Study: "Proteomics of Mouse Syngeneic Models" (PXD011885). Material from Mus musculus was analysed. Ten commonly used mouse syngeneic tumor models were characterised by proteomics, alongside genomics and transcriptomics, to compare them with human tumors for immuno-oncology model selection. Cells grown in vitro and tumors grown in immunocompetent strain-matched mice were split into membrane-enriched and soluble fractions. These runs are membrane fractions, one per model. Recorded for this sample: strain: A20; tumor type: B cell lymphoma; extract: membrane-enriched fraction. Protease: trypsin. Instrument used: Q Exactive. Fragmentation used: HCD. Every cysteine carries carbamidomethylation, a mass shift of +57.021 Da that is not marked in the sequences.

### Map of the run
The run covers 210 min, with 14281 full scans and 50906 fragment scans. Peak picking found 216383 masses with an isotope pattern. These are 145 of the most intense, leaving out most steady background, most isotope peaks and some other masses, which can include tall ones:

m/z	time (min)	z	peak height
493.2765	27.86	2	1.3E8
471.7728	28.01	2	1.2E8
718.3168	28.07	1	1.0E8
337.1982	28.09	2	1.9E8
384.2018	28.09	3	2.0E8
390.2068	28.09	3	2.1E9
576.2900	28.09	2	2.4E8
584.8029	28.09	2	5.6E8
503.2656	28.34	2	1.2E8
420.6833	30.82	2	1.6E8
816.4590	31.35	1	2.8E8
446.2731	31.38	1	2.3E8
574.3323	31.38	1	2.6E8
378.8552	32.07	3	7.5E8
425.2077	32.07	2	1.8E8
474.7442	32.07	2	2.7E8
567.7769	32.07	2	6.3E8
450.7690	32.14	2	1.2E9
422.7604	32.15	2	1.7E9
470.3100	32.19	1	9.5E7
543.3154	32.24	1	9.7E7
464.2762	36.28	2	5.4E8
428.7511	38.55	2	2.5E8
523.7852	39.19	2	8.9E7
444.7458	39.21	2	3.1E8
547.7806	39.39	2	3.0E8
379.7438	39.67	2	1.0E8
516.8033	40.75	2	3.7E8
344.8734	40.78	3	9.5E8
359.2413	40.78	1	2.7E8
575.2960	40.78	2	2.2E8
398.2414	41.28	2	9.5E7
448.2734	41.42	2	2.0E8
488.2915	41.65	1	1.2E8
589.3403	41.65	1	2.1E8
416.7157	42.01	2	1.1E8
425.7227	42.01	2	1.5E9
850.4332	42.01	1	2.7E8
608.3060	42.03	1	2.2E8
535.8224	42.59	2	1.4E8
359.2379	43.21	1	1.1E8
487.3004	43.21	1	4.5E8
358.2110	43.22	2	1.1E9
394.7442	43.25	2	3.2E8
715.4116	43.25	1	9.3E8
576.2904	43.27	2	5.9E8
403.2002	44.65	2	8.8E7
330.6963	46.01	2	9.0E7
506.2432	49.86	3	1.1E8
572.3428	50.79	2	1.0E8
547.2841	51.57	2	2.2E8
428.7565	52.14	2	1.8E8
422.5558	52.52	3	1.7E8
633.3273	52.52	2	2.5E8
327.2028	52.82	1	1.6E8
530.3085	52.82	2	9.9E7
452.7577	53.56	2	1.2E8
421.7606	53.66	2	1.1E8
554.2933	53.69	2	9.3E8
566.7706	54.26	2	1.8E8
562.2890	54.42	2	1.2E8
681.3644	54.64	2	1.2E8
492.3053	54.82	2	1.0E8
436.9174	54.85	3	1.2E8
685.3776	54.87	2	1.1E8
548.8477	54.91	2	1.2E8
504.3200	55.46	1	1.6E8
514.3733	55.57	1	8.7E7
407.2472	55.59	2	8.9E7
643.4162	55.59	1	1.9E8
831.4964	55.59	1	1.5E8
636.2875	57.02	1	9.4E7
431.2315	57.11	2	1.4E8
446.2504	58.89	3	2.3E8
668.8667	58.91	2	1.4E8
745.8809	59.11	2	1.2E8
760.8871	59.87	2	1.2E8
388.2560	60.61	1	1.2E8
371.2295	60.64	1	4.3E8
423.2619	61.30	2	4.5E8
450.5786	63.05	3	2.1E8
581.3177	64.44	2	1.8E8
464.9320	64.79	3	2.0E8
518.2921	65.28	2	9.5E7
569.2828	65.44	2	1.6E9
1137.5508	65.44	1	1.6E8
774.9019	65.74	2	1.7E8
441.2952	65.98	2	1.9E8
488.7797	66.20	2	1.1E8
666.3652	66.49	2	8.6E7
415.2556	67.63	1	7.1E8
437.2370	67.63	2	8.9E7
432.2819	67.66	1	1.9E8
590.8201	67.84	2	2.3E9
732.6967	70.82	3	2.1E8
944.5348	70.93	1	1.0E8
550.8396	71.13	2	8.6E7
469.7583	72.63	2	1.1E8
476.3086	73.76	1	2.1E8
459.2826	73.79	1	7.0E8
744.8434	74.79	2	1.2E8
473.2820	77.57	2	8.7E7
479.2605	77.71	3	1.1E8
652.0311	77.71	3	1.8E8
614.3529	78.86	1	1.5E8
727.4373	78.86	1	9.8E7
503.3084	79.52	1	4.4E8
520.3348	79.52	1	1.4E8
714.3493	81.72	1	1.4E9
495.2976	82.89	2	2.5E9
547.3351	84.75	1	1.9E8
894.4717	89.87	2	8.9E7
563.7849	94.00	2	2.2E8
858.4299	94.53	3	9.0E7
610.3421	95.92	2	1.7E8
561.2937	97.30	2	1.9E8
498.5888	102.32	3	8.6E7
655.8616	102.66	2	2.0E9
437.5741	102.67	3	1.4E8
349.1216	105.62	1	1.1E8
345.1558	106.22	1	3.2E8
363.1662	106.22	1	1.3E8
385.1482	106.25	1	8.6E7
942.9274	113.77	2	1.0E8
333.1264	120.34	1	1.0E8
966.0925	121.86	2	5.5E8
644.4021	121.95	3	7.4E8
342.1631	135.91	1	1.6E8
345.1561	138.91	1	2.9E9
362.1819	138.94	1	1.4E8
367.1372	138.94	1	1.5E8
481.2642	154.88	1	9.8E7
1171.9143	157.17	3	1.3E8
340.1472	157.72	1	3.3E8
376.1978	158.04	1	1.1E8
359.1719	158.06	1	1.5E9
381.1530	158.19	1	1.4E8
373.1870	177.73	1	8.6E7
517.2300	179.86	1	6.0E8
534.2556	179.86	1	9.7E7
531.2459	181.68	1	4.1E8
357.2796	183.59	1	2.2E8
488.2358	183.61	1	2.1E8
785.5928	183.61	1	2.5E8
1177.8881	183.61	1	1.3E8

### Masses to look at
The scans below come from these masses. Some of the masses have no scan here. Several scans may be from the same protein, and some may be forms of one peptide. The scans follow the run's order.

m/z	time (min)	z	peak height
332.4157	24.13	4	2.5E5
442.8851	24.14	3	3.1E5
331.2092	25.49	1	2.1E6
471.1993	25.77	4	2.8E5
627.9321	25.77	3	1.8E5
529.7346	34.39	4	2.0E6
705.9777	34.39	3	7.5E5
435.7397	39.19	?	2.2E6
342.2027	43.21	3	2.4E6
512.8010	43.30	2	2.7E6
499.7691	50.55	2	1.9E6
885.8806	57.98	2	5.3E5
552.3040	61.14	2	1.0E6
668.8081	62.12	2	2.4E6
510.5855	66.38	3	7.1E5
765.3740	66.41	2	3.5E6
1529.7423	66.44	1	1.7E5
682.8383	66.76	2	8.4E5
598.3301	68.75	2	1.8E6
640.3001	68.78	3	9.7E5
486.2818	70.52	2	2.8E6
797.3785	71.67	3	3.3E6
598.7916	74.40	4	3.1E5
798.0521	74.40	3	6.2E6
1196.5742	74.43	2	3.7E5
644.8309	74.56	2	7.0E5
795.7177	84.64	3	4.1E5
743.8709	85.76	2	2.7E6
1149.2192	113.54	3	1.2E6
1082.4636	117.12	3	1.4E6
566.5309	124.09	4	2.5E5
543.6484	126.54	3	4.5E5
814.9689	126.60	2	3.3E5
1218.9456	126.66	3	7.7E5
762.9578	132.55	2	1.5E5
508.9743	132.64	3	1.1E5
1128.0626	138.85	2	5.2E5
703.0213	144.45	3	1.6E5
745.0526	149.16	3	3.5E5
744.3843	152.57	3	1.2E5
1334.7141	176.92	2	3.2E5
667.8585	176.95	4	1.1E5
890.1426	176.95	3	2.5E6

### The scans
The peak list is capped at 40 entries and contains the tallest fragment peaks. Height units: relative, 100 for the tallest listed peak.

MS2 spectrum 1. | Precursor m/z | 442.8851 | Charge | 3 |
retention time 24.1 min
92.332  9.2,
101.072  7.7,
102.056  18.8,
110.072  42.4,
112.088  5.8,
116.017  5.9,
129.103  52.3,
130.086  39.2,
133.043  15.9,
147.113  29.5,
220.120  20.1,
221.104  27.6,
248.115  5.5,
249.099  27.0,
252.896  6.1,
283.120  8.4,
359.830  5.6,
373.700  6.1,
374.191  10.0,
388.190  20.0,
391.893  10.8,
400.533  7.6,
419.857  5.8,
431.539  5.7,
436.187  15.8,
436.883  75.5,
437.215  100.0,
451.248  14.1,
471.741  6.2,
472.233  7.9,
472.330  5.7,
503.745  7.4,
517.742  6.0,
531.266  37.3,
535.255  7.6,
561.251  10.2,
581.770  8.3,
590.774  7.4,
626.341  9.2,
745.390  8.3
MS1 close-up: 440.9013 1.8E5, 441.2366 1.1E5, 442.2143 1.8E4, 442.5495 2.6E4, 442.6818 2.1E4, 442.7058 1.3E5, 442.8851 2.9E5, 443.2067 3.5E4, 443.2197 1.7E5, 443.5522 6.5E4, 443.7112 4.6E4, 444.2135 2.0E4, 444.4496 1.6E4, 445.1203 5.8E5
Call: QHCRPLVCEK [99%]
Source protein: Nucleolar protein 14 (Nop14, Q8R3N1)
Ions assigned:
147.11 → y1
436.19 → y3
535.26 → y4
745.39 → y6
451.25 → y7++
531.27 → y8++
590.77 → b9++
129.10 → y1-H2O
130.09 → y1-NH3
248.12 → b2-H2O
249.10 → b2-NH3
283.12 → b4-NH3++
388.19 → b6-NH3++
517.74 → b8-NH3++
581.77 → b9-H2O++
101.07 → a1
436.88 → parent-H2O+++
437.22 → parent-NH3+++
102.06 → imm E
110.07 → imm H
112.09 → imm R-NH3
133.04 → imm C(cam)

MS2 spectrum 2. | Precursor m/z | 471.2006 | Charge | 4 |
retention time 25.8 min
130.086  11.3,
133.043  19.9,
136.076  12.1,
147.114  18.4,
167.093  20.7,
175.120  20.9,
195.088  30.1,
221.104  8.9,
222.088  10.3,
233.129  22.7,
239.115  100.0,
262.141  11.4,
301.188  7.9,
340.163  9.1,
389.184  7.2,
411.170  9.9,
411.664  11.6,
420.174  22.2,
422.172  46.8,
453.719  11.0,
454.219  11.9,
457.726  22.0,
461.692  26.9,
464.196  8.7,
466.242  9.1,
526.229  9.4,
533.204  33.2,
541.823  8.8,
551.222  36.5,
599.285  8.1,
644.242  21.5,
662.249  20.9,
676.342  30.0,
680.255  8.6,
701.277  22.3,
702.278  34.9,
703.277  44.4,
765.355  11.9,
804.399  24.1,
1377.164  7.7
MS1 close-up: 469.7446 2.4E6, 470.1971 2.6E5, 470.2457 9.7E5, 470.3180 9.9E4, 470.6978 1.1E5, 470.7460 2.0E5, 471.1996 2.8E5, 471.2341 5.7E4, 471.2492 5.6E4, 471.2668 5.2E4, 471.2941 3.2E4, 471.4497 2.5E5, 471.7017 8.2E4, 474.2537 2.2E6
Call: THTGEKPYQCEECDK [99%]
Source protein: Zinc finger protein 22 (Znf22, Q9ERU3)
Ions assigned:
147.11 → y1
262.14 → y2
422.17 → y3
680.26 → y5
239.12 → b2
340.16 → b3
526.23 → b5
457.73 → b8++
130.09 → y1-NH3
533.20 → y4-H2O
662.25 → y5-H2O
221.10 → b2-H2O
389.18 → int PYQ
133.04 → imm C(cam)
136.08 → imm Y

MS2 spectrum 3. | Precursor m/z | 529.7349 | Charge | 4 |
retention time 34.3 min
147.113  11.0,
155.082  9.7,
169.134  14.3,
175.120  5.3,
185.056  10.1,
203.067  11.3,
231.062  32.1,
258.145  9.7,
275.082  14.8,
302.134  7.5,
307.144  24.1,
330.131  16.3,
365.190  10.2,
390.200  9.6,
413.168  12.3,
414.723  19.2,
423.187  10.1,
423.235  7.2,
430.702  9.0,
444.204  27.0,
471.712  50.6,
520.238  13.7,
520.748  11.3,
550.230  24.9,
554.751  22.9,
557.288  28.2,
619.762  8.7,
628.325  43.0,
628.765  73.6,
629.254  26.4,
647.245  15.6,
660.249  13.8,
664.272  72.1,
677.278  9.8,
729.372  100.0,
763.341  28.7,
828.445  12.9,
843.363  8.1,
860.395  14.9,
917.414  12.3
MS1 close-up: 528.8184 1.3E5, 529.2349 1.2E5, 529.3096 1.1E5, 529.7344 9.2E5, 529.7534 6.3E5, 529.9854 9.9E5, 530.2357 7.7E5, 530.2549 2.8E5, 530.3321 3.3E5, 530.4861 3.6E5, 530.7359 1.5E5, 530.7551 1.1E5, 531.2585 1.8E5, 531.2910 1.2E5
Call: KGDEDDKGPPCGPVNCNEK [99%]
Source protein: Proteasome activator complex subunit 1 (Psme1, P97371)
Ions assigned:
147.11 → y1
390.20 → y3
550.23 → y4
664.27 → y5
763.34 → y6
860.40 → y7
430.70 → y7++
917.41 → y8
660.25 → b6
423.19 → b8++
471.71 → b9++
520.24 → b10++
628.77 → b12++
258.15 → y2-H2O
647.25 → y5-NH3
843.36 → y7-NH3
413.17 → b4-NH3
619.76 → b12-H2O++
155.08 → int GP
275.08 → int NC
Further peaks fit a co-eluting peptide: DDVTALHCK [z=2] - b2 231.06, y2 307.14, b3 330.13, y3 444.20, y4 557.29, y5 628.33, y6 729.37, y7 828.45

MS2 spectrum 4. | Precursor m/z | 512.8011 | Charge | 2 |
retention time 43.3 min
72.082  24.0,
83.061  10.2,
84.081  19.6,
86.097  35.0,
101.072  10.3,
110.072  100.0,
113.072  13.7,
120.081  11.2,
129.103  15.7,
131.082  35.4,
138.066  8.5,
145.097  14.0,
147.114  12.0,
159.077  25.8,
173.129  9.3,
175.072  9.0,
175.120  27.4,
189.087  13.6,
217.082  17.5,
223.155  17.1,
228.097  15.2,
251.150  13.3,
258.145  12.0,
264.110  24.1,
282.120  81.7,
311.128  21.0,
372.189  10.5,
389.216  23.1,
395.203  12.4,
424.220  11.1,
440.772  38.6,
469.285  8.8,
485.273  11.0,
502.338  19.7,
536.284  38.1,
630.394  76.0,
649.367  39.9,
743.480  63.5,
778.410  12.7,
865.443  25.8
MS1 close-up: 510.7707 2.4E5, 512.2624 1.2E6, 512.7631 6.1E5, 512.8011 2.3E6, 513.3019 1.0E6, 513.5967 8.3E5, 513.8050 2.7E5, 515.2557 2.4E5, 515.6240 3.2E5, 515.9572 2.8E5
Call: SGHIQTLLR [99%]
Source protein: Transmembrane emp24 domain-containing protein 5 (Tmed5, Q9CXE7)
Ions assigned:
175.12 → y1
502.34 → y4
630.39 → y5
743.48 → y6
440.77 → y7++
469.29 → y8++
282.12 → b3
395.20 → b4
264.11 → b3-H2O
223.16 → int HI-CO
251.15 → int HI
86.10 → imm L/I
101.07 → imm Q
110.07 → imm H

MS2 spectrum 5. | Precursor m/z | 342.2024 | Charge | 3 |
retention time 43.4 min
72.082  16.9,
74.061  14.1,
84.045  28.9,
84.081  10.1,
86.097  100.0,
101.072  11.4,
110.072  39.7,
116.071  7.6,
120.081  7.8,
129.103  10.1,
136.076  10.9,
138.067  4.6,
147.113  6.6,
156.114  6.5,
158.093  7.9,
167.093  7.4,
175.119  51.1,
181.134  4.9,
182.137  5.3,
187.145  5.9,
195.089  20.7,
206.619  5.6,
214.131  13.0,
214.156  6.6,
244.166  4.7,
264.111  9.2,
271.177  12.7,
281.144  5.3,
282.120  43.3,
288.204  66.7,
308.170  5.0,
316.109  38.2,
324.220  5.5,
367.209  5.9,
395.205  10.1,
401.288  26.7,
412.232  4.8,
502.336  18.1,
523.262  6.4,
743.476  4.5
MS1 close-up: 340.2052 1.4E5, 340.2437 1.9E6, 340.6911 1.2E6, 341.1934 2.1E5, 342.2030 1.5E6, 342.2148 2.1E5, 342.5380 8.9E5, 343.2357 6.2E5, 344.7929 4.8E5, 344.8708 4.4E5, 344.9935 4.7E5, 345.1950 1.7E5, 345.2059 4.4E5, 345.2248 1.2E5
The same neutral mass as scan 4, at another charge and at about the same time. Shared peaks include that scan's b3, b4, y1, y4 and y6.
Call: SGHIQTLLR [99%]
Source protein: Transmembrane emp24 domain-containing protein 5 (Tmed5, Q9CXE7)
Ions assigned:
175.12 → y1
288.20 → y2
401.29 → y3
502.34 → y4
743.48 → y6
282.12 → b3
395.21 → b4
523.26 → b5
158.09 → y1-NH3
271.18 → y2-NH3
264.11 → b3-H2O
367.21 → a4
167.09 → int GH-CO
195.09 → int GH
308.17 → int GHI
74.06 → imm T
84.05 → imm Q-NH3
86.10 → imm L/I
101.07 → imm Q
110.07 → imm H

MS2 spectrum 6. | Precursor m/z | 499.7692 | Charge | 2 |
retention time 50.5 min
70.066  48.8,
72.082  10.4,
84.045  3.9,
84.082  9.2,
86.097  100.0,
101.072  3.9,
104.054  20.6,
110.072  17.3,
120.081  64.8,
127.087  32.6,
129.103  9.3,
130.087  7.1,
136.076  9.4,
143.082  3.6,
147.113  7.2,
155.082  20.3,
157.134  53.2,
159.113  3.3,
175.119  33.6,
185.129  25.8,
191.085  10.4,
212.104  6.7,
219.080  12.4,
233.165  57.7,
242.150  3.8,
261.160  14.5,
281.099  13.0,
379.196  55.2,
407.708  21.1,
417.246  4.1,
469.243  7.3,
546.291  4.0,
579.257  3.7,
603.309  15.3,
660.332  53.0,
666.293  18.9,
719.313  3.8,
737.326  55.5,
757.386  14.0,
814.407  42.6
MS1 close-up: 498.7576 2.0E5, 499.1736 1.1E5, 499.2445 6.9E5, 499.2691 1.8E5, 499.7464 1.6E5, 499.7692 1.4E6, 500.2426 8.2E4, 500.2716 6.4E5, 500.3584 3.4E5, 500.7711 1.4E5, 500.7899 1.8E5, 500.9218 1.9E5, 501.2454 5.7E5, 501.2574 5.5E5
Call: ALGPGGELER [99%]
Source protein: Vacuolar ATPase assembly protein VMA12 (Vma12, Q5SYH2)
Ions assigned:
175.12 → y1
417.25 → y3
546.29 → y4
603.31 → y5
660.33 → y6
757.39 → y7
379.20 → y7++
814.41 → y8
407.71 → y8++
185.13 → b2
242.15 → b3
157.13 → a2
127.09 → int GP-CO
155.08 → int GP
212.10 → int GPG
70.07 → imm P
84.05 → imm E-H2O
86.10 → imm L/I

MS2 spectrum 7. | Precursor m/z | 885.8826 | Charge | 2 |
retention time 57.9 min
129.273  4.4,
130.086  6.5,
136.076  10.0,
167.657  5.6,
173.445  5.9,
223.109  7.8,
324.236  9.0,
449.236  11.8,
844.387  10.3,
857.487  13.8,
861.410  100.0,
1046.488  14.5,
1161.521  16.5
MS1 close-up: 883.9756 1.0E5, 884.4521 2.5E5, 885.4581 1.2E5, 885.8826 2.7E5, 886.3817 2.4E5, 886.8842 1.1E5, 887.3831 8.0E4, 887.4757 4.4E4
Call: YSETEDGQPWENTSK [90%]
Source protein: Lymphocyte antigen 75 (Ly75, Q60767)
Ions assigned:
449.24 → y4
861.41 → y7
1046.49 → y9
1161.52 → y10
130.09 → y1-NH3
844.39 → y7-NH3
223.11 → a2
136.08 → imm Y

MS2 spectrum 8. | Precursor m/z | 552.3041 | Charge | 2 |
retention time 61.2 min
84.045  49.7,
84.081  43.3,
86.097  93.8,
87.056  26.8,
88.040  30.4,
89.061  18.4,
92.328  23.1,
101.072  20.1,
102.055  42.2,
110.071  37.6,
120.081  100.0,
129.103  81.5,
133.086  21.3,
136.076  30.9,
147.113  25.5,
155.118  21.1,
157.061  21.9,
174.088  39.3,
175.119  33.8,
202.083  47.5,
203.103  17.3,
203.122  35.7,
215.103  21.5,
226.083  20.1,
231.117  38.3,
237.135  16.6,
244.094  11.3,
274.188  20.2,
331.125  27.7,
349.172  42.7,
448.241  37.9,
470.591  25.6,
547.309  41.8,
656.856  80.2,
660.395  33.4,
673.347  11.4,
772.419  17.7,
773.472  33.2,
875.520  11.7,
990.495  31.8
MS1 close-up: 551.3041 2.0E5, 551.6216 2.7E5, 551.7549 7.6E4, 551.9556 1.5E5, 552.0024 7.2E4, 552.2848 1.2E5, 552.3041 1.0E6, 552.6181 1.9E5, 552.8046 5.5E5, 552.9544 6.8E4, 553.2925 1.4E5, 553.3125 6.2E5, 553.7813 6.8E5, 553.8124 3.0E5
Call: NSELLVVSDK [99%]
Source protein: Nucleolar protein 14 (Nop14, Q8R3N1)
Ions assigned:
147.11 → y1
349.17 → y3
448.24 → y4
547.31 → y5
660.40 → y6
773.47 → y7
202.08 → b2
331.13 → b3
129.10 → y1-H2O
87.06 → a1
174.09 → a2
84.05 → imm E-H2O
84.08 → imm K-NH3
86.10 → imm L/I
88.04 → imm D
102.06 → imm E

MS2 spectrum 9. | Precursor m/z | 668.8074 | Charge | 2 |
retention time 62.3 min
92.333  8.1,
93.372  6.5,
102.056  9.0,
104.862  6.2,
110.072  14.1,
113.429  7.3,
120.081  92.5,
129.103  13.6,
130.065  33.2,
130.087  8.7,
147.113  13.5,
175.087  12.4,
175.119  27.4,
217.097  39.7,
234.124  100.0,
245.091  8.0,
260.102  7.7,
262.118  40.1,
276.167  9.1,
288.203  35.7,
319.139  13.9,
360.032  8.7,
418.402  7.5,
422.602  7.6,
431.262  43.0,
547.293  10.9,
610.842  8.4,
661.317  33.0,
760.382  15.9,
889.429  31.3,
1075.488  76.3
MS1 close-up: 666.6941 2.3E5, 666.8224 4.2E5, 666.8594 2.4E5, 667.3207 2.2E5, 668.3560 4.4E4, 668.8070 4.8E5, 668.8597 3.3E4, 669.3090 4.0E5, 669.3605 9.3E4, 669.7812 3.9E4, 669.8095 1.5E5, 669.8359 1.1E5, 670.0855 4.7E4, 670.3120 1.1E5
Call: NFGEEVDDGNLK [99%]
Source protein: Polyadenylate-binding protein (Pabpc4, Q6PHQ9)
Ions assigned:
147.11 → y1
431.26 → y4
661.32 → y6
760.38 → y7
889.43 → y8
1075.49 → y10
262.12 → b2
319.14 → b3
129.10 → y1-H2O
130.09 → y1-NH3
245.09 → b2-NH3
234.12 → a2
102.06 → imm E
120.08 → imm F

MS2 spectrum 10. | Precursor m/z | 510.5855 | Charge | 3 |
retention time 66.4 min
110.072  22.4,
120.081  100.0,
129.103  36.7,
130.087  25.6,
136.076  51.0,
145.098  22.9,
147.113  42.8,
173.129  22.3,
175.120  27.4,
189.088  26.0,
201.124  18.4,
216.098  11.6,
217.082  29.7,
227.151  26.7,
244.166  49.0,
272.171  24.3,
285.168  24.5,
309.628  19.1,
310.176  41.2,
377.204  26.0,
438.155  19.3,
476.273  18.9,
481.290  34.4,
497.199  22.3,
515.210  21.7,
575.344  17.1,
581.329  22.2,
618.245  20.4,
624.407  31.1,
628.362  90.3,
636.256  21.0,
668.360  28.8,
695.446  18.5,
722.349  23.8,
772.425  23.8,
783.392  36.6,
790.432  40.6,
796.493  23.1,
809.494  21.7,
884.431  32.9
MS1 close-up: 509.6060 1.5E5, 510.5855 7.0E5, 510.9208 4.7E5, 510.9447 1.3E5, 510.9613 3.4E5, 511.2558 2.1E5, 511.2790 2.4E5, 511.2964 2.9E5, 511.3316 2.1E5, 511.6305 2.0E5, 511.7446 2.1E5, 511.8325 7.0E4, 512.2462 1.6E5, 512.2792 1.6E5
Call: DTQTSITDSSAIYK [99%]
Source protein: Signal recognition particle receptor subunit beta (Srprb, P47758)
Ions assigned:
147.11 → y1
310.18 → y2
581.33 → y5
668.36 → y6
783.39 → y7
884.43 → y8
217.08 → b2
129.10 → y1-H2O
130.09 → y1-NH3
515.21 → b5-H2O
189.09 → a2
136.08 → imm Y

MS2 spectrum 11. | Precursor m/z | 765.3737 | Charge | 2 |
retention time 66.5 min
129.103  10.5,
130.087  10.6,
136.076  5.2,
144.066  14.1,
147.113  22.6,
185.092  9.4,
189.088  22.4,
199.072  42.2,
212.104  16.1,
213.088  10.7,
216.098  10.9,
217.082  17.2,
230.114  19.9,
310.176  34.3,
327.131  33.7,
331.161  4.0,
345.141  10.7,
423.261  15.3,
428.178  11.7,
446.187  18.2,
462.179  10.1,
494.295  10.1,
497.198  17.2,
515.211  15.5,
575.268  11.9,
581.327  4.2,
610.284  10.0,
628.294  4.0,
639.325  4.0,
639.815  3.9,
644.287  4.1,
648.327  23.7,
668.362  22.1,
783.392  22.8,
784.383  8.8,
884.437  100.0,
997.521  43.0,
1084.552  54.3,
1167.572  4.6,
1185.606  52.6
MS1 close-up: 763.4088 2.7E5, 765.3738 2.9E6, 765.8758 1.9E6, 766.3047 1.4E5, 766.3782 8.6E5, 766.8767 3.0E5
Same neutral mass as scan 10, at another charge and at about the same time. Recurring here: scan 10's b2, y1, y2, y5, y6, y7 and y8.
Call: DTQTSITDSSAIYK [99%]
Source protein: Signal recognition particle receptor subunit beta (Srprb, P47758)
Ions assigned:
147.11 → y1
310.18 → y2
423.26 → y3
494.30 → y4
581.33 → y5
668.36 → y6
783.39 → y7
884.44 → y8
997.52 → y9
1084.55 → y10
1185.61 → y11
217.08 → b2
345.14 → b3
446.19 → b4
129.10 → y1-H2O
130.09 → y1-NH3
648.33 → y12-H2O++
199.07 → b2-H2O
327.13 → b3-H2O
428.18 → b4-H2O
515.21 → b5-H2O
628.29 → b6-H2O
189.09 → a2
212.10 → int TQ-H2O
230.11 → int TQ
331.16 → int TQT
136.08 → imm Y

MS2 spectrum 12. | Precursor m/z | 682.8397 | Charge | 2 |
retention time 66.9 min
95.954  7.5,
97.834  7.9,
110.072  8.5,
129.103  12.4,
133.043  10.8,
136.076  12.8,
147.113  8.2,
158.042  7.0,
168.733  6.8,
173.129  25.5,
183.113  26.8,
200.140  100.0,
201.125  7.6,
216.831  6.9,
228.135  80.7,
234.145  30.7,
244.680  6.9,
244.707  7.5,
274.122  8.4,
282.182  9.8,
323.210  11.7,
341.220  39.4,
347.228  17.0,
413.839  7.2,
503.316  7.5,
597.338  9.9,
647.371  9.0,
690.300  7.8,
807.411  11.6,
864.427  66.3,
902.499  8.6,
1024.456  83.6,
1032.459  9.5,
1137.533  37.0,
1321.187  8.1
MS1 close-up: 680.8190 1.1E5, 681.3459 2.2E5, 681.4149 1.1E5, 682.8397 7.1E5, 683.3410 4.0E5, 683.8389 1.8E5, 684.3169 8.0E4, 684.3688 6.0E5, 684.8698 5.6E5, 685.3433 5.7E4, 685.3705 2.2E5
Call: NLLCGCGSGVISK [99%]
Source protein: Mitochondrial thiamine pyrophosphate carrier (Slc25a19, Q9DAM5)
Ions assigned:
147.11 → y1
234.15 → y2
347.23 → y3
503.32 → y5
647.37 → y7
807.41 → y8
864.43 → y9
1024.46 → y10
1137.53 → y11
228.14 → b2
341.22 → b3
129.10 → y1-H2O
323.21 → b3-H2O
200.14 → a2
173.13 → int IS-CO
183.11 → int IS-H2O
201.13 → int IS
274.12 → int LC
133.04 → imm C(cam)

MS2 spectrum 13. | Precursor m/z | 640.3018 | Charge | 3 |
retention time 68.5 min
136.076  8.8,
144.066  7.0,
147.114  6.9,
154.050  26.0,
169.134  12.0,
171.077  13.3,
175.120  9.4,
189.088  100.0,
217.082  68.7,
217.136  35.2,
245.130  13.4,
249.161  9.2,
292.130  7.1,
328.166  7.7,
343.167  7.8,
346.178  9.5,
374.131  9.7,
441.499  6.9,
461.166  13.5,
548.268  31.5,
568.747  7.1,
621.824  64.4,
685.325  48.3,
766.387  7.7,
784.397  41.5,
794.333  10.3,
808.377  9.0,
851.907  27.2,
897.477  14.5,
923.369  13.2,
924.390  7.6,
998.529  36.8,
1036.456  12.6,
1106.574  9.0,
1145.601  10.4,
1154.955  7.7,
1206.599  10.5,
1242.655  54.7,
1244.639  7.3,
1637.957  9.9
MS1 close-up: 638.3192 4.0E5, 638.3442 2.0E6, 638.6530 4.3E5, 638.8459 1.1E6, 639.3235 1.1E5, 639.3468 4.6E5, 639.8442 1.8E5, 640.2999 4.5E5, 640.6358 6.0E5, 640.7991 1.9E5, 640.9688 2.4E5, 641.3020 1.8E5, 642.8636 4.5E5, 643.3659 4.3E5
Call: SESSGNDPFTIVHENTGK [99%]
Source protein: Lymphocyte antigen 75 (Ly75, Q60767)
Ions assigned:
147.11 → y1
548.27 → y5
685.33 → y6
343.17 → y6++
784.40 → y7
897.48 → y8
998.53 → y9
1145.60 → y10
1242.66 → y11
621.82 → y11++
808.38 → y15++
851.91 → y16++
217.08 → b2
766.39 → y7-H2O
189.09 → a2
217.14 → int PF-CO
245.13 → int PF
328.17 → int PFT-H2O
346.18 → int PFT
374.13 → int SGND

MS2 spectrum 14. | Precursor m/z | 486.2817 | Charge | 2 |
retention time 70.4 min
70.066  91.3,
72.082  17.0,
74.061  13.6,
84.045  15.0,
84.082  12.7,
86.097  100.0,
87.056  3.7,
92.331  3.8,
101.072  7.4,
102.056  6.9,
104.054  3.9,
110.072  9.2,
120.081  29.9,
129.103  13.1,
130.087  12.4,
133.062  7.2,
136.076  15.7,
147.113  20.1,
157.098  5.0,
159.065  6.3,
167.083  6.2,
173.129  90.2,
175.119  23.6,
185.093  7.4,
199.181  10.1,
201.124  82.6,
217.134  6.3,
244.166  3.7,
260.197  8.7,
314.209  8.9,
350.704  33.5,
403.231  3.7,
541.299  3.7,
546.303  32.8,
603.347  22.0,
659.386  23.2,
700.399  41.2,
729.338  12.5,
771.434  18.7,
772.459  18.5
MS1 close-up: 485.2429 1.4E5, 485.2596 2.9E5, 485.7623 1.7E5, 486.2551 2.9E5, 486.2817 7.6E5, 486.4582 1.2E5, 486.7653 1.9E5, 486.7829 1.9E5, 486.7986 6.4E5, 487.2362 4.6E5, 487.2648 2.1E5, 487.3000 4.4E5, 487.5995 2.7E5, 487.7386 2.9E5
Call: SLAPSILDR [99%]
Source protein: Protein kish-A (Tmem167a, Q9CR64)
Ions assigned:
175.12 → y1
403.23 → y3
603.35 → y5
700.40 → y6
350.70 → y6++
771.43 → y7
201.12 → b2
173.13 → a2
244.17 → a3
157.10 → int PS-CO
167.08 → int PS-H2O
185.09 → int PS
314.21 → int SIL
70.07 → imm P
86.10 → imm L/I

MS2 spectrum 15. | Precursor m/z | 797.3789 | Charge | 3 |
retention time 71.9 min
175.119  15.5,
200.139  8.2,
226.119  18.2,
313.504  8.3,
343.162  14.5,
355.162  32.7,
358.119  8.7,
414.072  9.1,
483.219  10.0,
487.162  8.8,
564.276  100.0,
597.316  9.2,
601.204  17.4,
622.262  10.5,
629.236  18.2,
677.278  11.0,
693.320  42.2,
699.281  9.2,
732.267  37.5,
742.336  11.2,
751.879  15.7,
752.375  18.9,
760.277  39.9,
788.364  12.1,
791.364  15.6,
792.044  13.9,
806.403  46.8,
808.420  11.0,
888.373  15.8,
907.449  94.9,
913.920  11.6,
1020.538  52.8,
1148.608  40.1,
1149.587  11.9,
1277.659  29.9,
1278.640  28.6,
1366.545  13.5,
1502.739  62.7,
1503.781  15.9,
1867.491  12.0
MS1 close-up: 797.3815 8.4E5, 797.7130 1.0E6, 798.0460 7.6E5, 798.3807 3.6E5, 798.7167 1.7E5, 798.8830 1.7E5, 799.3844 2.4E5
Call: M[Oxidation]QQE[Dehydrated]NMKPQEQLTLEPYER [80%]
Source protein: rRNA 2'-O-methyltransferase fibrillarin (Fbl, P35550), if the peptide is right
Ions assigned:
175.12 → y1
564.28 → y4
693.32 → y5
806.40 → y6
907.45 → y7
1020.54 → y8
1148.61 → y9
1502.74 → y12
751.88 → y12++
629.24 → b5
760.28 → b6
888.37 → b7
742.34 → b12++
913.92 → b15++
677.28 → b11-NH3++
791.36 → parent-H2O+++
226.12 → int PQ
355.16 → int PQE
483.22 → int PQEQ
752.38 → y12++ 13C

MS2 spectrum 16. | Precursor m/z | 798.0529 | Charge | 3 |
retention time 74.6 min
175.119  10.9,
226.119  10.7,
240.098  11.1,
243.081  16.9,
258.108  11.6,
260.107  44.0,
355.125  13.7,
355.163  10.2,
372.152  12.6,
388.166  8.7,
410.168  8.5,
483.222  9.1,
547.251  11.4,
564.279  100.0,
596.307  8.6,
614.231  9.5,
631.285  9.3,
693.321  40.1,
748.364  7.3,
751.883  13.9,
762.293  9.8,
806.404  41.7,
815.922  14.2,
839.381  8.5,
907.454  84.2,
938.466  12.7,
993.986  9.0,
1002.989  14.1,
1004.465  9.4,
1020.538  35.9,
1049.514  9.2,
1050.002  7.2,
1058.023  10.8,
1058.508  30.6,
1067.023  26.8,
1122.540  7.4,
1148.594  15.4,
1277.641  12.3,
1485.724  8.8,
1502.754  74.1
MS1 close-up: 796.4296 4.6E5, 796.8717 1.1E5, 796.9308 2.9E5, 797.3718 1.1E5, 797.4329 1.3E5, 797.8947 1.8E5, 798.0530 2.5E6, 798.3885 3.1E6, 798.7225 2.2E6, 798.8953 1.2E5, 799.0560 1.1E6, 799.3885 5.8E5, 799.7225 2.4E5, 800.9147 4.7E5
Call: MQQENMKPQEQLTLEPYER [99%]
Source protein: rRNA 2'-O-methyltransferase fibrillarin (Fbl, P35550)
Ions assigned:
175.12 → y1
564.28 → y4
693.32 → y5
806.40 → y6
907.45 → y7
1020.54 → y8
1148.59 → y9
1277.64 → y10
1502.75 → y12
751.88 → y12++
815.92 → y13++
938.47 → y15++
1002.99 → y16++
1067.02 → y17++
260.11 → b2
388.17 → b3
762.29 → b6
547.25 → y4-NH3
1485.72 → y12-NH3
993.99 → y16-H2O++
1058.02 → y17-H2O++
1058.51 → y17-NH3++
1122.54 → y18-NH3++
243.08 → b2-NH3
614.23 → b5-NH3
226.12 → int PQ
240.10 → int QE-H2O
258.11 → int QE
355.16 → int PQE
372.15 → int QEN
483.22 → int PQEQ
596.31 → int PQEQL

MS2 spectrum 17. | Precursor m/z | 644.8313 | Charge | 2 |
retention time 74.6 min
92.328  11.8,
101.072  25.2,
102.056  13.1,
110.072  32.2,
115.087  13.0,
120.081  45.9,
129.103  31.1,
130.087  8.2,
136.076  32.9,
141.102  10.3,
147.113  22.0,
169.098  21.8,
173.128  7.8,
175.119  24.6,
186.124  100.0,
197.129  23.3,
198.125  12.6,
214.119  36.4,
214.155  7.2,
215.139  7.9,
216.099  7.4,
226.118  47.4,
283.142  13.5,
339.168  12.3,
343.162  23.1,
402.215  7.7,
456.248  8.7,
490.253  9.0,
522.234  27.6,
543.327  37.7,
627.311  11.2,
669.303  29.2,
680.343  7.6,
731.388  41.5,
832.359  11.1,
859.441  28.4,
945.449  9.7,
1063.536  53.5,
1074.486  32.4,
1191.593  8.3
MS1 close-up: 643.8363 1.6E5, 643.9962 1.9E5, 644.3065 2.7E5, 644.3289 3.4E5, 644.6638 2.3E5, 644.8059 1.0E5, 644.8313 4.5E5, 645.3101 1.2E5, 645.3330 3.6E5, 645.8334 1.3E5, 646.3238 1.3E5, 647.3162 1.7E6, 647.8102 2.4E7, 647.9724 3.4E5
Call: PQGFQGMPSALR [99%]
Source protein: Polyadenylate-binding protein (Pabpc4, Q6PHQ9)
Ions assigned:
175.12 → y1
543.33 → y5
731.39 → y7
859.44 → y8
1063.54 → y10
1191.59 → y11
226.12 → b2
283.14 → b3
198.13 → a2
101.07 → imm Q
120.08 → imm F

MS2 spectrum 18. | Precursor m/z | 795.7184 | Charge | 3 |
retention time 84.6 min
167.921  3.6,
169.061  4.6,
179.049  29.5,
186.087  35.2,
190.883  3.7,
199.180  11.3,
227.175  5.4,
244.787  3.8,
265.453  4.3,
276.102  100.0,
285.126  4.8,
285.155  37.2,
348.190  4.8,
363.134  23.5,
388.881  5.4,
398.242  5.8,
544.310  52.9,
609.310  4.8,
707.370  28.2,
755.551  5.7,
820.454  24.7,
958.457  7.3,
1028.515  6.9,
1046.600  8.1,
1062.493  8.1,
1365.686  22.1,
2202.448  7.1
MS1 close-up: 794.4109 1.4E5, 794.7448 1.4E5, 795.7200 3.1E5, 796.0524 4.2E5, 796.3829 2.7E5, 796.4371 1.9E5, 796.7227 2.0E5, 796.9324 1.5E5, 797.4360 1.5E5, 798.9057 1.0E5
Call: GQVLSTINTNQMNNSHAVISPC [90%]
Source protein: Transducin beta-like protein 2 (Tbl2, Q9R099)
Ions assigned:
179.05 → y1
276.10 → y2
363.13 → y3
186.09 → b2
285.16 → b3
398.24 → b4
169.06 → b2-NH3

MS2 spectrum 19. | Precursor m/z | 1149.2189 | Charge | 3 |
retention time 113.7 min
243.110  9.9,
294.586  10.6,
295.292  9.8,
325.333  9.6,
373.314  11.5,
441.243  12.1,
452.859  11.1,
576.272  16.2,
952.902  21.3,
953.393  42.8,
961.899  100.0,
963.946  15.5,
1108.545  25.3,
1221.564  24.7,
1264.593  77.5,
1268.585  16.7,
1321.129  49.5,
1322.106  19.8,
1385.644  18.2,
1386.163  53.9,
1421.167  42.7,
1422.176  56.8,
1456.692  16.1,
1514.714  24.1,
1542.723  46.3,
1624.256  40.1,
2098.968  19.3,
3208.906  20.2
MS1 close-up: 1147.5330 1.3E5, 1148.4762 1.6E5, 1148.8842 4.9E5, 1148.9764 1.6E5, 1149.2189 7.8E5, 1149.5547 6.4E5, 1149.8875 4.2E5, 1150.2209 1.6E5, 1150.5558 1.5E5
Call: unassigned

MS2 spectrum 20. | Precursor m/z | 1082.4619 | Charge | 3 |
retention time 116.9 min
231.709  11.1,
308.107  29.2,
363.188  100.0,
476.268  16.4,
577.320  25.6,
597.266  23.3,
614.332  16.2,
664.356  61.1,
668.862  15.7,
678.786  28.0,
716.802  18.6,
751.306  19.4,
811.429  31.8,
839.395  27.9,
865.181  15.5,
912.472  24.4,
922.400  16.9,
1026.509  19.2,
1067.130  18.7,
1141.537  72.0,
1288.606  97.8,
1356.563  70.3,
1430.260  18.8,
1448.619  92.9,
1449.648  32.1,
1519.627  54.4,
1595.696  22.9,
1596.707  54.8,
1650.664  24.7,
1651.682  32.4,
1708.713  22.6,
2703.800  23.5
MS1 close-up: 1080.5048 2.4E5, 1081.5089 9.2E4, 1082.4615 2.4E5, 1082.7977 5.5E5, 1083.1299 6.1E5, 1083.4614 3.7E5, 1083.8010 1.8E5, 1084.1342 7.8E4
Call: SDGVHTIETEDGDYMFCFDNTFSTISEK [99%]
Source protein: Transmembrane emp24 domain-containing protein 5 (Tmed5, Q9CXE7)
Ions assigned:
363.19 → y3
476.27 → y4
577.32 → y5
664.36 → y6
811.43 → y7
912.47 → y8
1026.51 → y9
1141.54 → y10
1288.61 → y11
1448.62 → y12
1595.70 → y13
597.27 → b6
839.40 → b8
1356.56 → b13
678.79 → b13++
1519.63 → b14
1650.66 → b15
1708.71 → y14-H2O
751.31 → b14-H2O++
308.11 → int FC

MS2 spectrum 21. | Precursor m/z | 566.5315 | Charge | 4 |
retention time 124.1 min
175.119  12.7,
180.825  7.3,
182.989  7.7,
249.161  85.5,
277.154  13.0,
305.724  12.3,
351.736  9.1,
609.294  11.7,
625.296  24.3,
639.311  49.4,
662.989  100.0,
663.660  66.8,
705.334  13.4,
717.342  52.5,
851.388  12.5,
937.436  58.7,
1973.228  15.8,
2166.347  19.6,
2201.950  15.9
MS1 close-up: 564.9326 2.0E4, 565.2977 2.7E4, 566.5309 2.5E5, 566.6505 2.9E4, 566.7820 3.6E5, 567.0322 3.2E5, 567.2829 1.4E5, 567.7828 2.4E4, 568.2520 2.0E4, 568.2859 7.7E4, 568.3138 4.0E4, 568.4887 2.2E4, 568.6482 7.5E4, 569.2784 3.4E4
Call: none found

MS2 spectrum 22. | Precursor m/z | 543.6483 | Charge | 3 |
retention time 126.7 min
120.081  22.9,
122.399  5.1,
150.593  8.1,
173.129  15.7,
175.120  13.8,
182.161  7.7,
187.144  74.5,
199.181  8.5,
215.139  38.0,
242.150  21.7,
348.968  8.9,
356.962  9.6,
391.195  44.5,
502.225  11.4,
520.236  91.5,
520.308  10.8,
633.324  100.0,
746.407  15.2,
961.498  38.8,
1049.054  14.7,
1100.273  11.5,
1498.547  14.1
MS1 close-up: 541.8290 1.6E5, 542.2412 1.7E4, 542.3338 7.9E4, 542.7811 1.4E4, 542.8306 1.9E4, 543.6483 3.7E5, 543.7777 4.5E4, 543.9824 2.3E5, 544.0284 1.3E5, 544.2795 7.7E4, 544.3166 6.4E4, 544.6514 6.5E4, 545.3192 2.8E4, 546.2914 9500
Call: TLLQVLGGTLLESER [99%]
Source protein: Nucleolar protein 9 (Nop9, Q8BMC4)
Ions assigned:
175.12 → y1
391.20 → y3
520.24 → y4
633.32 → y5
746.41 → y6
961.50 → y9
215.14 → b2
502.23 → y4-H2O
187.14 → a2
242.15 → int LQ

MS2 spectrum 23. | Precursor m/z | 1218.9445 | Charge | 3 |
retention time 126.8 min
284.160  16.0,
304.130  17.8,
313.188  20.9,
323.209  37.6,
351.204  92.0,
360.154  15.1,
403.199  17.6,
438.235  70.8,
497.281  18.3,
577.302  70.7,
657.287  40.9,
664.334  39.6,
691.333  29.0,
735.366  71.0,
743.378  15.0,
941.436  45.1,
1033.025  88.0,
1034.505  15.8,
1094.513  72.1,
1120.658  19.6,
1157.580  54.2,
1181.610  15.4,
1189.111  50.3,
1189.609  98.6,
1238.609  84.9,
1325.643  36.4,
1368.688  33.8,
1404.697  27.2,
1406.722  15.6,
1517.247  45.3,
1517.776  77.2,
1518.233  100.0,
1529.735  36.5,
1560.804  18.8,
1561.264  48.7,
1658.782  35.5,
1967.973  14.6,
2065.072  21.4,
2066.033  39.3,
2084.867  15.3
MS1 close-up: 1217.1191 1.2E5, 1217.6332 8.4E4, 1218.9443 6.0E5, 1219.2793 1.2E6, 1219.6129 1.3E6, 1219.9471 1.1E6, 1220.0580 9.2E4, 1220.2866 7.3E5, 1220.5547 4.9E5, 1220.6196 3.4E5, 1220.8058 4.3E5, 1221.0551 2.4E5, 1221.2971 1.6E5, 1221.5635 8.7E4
Call: [Acetyl]-AAPGPVSPEAPFDPSKPPVIEGFSPTVYSNPEGFK [90%]
Source protein: HIG1 domain family member 2A (Higd2a, Q9CQJ1)
Ions assigned:
351.20 → y3
577.30 → y5
691.33 → y6
941.44 → y8
1238.61 → y11
1325.64 → y12
1529.74 → y14
1658.78 → y15
1967.97 → y18
1033.03 → y19++
1189.11 → y22++
1368.69 → y25++
1517.25 → y28++
1157.58 → y33+++
284.16 → int PVS
313.19 → int PSK
323.21 → int KPP
360.15 → int PFD
438.24 → int PGPVS
657.29 → int PEAPFD
1189.61 → y22++ 13C

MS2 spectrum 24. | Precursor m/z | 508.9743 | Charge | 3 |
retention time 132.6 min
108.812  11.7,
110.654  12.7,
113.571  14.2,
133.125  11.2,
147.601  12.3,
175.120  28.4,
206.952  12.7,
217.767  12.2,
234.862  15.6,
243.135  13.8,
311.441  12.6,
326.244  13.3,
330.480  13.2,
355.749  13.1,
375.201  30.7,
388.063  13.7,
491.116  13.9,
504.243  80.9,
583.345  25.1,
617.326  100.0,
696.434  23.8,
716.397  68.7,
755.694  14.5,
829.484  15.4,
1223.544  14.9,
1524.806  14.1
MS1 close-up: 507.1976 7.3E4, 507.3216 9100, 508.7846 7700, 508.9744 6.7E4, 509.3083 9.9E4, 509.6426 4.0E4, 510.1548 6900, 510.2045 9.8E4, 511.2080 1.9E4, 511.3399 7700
Call: LLEQVLLVLEAER [98%]
Source protein: Nucleolar protein 9 (Nop9, Q8BMC4)
Ions assigned:
175.12 → y1
375.20 → y3
504.24 → y4
617.33 → y5
716.40 → y6
829.48 → y7
583.35 → b5
696.43 → b6
243.14 → int LE
326.24 → int VLL

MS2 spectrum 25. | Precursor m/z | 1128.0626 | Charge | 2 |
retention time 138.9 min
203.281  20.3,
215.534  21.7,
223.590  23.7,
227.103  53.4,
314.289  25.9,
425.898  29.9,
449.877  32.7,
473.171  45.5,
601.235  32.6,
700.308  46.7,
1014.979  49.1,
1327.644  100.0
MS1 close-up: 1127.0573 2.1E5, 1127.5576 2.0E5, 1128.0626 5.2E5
Call: no confident match

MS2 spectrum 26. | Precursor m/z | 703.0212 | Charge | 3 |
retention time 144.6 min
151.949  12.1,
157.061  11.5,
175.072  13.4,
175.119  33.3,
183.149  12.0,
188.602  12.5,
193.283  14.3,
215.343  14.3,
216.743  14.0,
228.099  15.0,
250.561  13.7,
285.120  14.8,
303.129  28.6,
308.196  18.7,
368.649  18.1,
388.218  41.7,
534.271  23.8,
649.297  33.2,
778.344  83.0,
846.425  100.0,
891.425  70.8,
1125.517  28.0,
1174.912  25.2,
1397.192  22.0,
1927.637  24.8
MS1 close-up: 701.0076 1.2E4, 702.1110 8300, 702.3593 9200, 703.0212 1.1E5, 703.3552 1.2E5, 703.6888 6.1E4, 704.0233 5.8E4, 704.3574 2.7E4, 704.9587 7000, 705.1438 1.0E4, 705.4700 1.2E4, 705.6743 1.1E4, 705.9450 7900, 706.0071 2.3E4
Call: SSAGLPPLSATSFLEDLMDR [90%]
Source protein: Metal cation symporter ZIP14 (Slc39a14, Q75N73)
Ions assigned:
175.12 → y1
534.27 → y4
649.30 → y5
778.34 → y6
891.43 → y7
1125.52 → y9
846.43 → y15++
175.07 → b2
303.13 → b4
157.06 → b2-H2O
228.10 → b3-H2O
285.12 → b4-H2O
308.20 → int LPP

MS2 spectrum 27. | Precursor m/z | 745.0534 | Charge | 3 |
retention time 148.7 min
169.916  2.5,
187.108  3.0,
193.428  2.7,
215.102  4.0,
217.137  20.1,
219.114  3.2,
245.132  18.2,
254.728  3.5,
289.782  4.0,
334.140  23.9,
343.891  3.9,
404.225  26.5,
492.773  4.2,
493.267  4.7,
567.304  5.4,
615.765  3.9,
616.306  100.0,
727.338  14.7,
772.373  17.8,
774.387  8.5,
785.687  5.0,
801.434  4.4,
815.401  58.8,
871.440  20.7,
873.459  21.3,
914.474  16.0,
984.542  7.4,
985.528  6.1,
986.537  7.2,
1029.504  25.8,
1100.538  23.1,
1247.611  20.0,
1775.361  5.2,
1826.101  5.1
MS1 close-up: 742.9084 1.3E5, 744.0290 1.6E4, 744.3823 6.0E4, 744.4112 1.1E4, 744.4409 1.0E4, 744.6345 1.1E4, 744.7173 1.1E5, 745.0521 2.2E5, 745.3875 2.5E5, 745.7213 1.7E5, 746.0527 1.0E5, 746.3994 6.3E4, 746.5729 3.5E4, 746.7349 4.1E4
Call: MLIAMVDVIFADVAQPDQTR [99%]
Source protein: rRNA 2'-O-methyltransferase fibrillarin (Fbl, P35550)
Ions assigned:
404.23 → y3
616.31 → y5
815.40 → y7
914.47 → y8
1029.50 → y9
1100.54 → y10
1247.61 → y11
245.13 → b2
774.39 → b7
873.46 → b8
986.54 → b9
727.34 → y6-NH3
217.14 → a2
187.11 → int VD-CO
215.10 → int VD
219.11 → int FA
334.14 → int FAD

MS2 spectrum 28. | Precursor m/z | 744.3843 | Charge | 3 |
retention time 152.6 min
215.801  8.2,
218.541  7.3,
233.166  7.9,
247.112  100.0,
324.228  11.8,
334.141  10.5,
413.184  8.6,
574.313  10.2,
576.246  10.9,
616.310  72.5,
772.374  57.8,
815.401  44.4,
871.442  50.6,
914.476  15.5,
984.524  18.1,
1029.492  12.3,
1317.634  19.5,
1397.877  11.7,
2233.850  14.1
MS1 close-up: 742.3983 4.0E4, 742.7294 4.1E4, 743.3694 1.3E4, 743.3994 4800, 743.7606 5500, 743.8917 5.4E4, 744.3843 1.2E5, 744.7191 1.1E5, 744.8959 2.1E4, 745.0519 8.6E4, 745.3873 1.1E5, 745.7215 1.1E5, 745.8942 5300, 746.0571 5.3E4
Call: MLIAM[Oxidation]VD[Dehydrated]VIFADVAQPDQTR [25%]; M[Oxidation]LIAMVD[Dehydrated]VIFADVAQPDQTR [15%]
Source protein: rRNA 2'-O-methyltransferase fibrillarin (Fbl, P35550), if the peptide is right
Ions assigned under the best match:
616.31 → y5
815.40 → y7
914.48 → y8
1029.49 → y9
772.37 → b7
871.44 → b8
984.52 → b9
1317.63 → b12
247.11 → int M[Oxidation]V
334.14 → int FAD

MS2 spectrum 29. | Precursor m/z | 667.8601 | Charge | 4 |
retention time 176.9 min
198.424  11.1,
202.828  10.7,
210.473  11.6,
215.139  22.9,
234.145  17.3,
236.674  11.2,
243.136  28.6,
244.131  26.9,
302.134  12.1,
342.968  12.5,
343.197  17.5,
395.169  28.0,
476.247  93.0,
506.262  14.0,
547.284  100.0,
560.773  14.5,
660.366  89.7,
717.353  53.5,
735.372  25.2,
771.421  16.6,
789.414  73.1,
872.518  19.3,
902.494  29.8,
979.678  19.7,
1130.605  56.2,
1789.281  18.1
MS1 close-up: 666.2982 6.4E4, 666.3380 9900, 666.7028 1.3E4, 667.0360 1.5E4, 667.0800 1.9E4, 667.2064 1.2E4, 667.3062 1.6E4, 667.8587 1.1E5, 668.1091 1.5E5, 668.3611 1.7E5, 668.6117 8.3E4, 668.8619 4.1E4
Call: TAAVYSAAILEYLTAEVLELAGNASK [90%]
Source protein: Histone H2A.Z (H2az1, P0C0S6) (or a close relative)
Ions assigned:
234.15 → y2
476.25 → y5
547.28 → y6
660.37 → y7
789.41 → y8
902.49 → y9
1130.61 → y11
244.13 → b3
343.20 → b4
506.26 → b5
735.37 → b8
717.35 → b8-H2O
215.14 → int LT
243.14 → int LE
302.13 → int TAE

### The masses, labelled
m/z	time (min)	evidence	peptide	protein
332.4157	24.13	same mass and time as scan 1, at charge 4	QHCRPLVCEK	Nop14
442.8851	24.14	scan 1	QHCRPLVCEK	Nop14
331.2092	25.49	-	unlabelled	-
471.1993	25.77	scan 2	THTGEKPYQCEECDK	Znf22
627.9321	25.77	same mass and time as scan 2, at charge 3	THTGEKPYQCEECDK	Znf22
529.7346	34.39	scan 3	KGDEDDKGPPCGPVNCNEK	Psme1
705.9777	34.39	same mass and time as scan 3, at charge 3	KGDEDDKGPPCGPVNCNEK	Psme1
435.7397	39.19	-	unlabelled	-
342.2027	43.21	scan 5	SGHIQTLLR	Tmed5
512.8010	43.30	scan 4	SGHIQTLLR	Tmed5
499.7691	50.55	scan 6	ALGPGGELER	Vma12
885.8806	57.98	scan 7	YSETEDGQPWENTSK	Ly75
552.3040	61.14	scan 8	NSELLVVSDK	Nop14
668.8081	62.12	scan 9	NFGEEVDDGNLK	Pabpc4
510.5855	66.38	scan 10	DTQTSITDSSAIYK	Srprb
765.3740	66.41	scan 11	DTQTSITDSSAIYK	Srprb
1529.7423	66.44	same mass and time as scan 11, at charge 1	DTQTSITDSSAIYK	Srprb
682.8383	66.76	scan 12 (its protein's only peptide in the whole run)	NLLCGCGSGVISK	Slc25a19 (rests on one peptide)
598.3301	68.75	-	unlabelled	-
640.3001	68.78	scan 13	SESSGNDPFTIVHENTGK	Ly75
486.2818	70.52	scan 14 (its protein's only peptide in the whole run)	SLAPSILDR	Tmem167a (rests on one peptide)
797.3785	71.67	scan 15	M[Oxidation]QQE[Dehydrated]NMKPQEQLTLEPYER (uncertain)	Fbl, if the peptide is right
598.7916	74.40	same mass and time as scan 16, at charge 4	MQQENMKPQEQLTLEPYER	Fbl
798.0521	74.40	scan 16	MQQENMKPQEQLTLEPYER	Fbl
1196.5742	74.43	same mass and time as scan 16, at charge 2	MQQENMKPQEQLTLEPYER	Fbl
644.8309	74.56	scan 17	PQGFQGMPSALR	Pabpc4
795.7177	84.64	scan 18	GQVLSTINTNQMNNSHAVISPC	Tbl2
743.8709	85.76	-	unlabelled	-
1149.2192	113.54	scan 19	unlabelled	-
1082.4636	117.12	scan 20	SDGVHTIETEDGDYMFCFDNTFSTISEK	Tmed5
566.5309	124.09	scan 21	unlabelled	-
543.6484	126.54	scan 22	TLLQVLGGTLLESER	Nop9
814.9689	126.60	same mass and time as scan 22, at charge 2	TLLQVLGGTLLESER	Nop9
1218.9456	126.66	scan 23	[Acetyl]-AAPGPVSPEAPFDPSKPPVIEGFSPTVYSNPEGFK	Higd2a
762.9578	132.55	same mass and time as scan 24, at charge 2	LLEQVLLVLEAER	Nop9
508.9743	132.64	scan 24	LLEQVLLVLEAER	Nop9
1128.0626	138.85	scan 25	unlabelled	-
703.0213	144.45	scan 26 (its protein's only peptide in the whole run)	SSAGLPPLSATSFLEDLMDR	Slc39a14 (rests on one peptide)
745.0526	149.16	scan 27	MLIAMVDVIFADVAQPDQTR	Fbl
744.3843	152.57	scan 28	MLIAM[Oxidation]VD[Dehydrated]VIFADVAQPDQTR (only a guess)	Fbl, if the peptide is right
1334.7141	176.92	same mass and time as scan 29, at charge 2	TAAVYSAAILEYLTAEVLELAGNASK	H2az1 (or a close relative)
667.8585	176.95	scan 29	TAAVYSAAILEYLTAEVLELAGNASK	H2az1 (or a close relative)
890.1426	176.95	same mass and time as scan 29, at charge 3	TAAVYSAAILEYLTAEVLELAGNASK	H2az1 (or a close relative)

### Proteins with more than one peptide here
- Scans 1 and 8: 2 peptides of Nucleolar protein 14 (Nop14, Q8R3N1). These scans cover residues 647-656 and 751-760 of its 860 residues.
- Scans 4, 5 and 20: 2 peptides of Transmembrane emp24 domain-containing protein 5 (Tmed5, Q9CXE7). These scans cover residues 91-118 and 170-178 of its 229 residues.
- Scans 7 and 13: 2 peptides of Lymphocyte antigen 75 (Ly75, Q60767). These scans cover residues 28-45 and 1093-1107 of its 1723 residues.
- Scans 9 and 17: 2 peptides of Polyadenylate-binding protein (Pabpc4, Q6PHQ9). These scans cover residues 197-208 and 443-454 of its 660 residues.
- Scans 16 and 27: 2 peptides of rRNA 2'-O-methyltransferase fibrillarin (Fbl, P35550). These scans cover residues 231-250 and 292-310 of its 327 residues. Scans 15 and 28 may belong here too.
- Scans 22 and 24: 2 peptides of Nucleolar protein 9 (Nop9, Q8BMC4). These scans cover residues 209-223 and 331-343 of its 636 residues.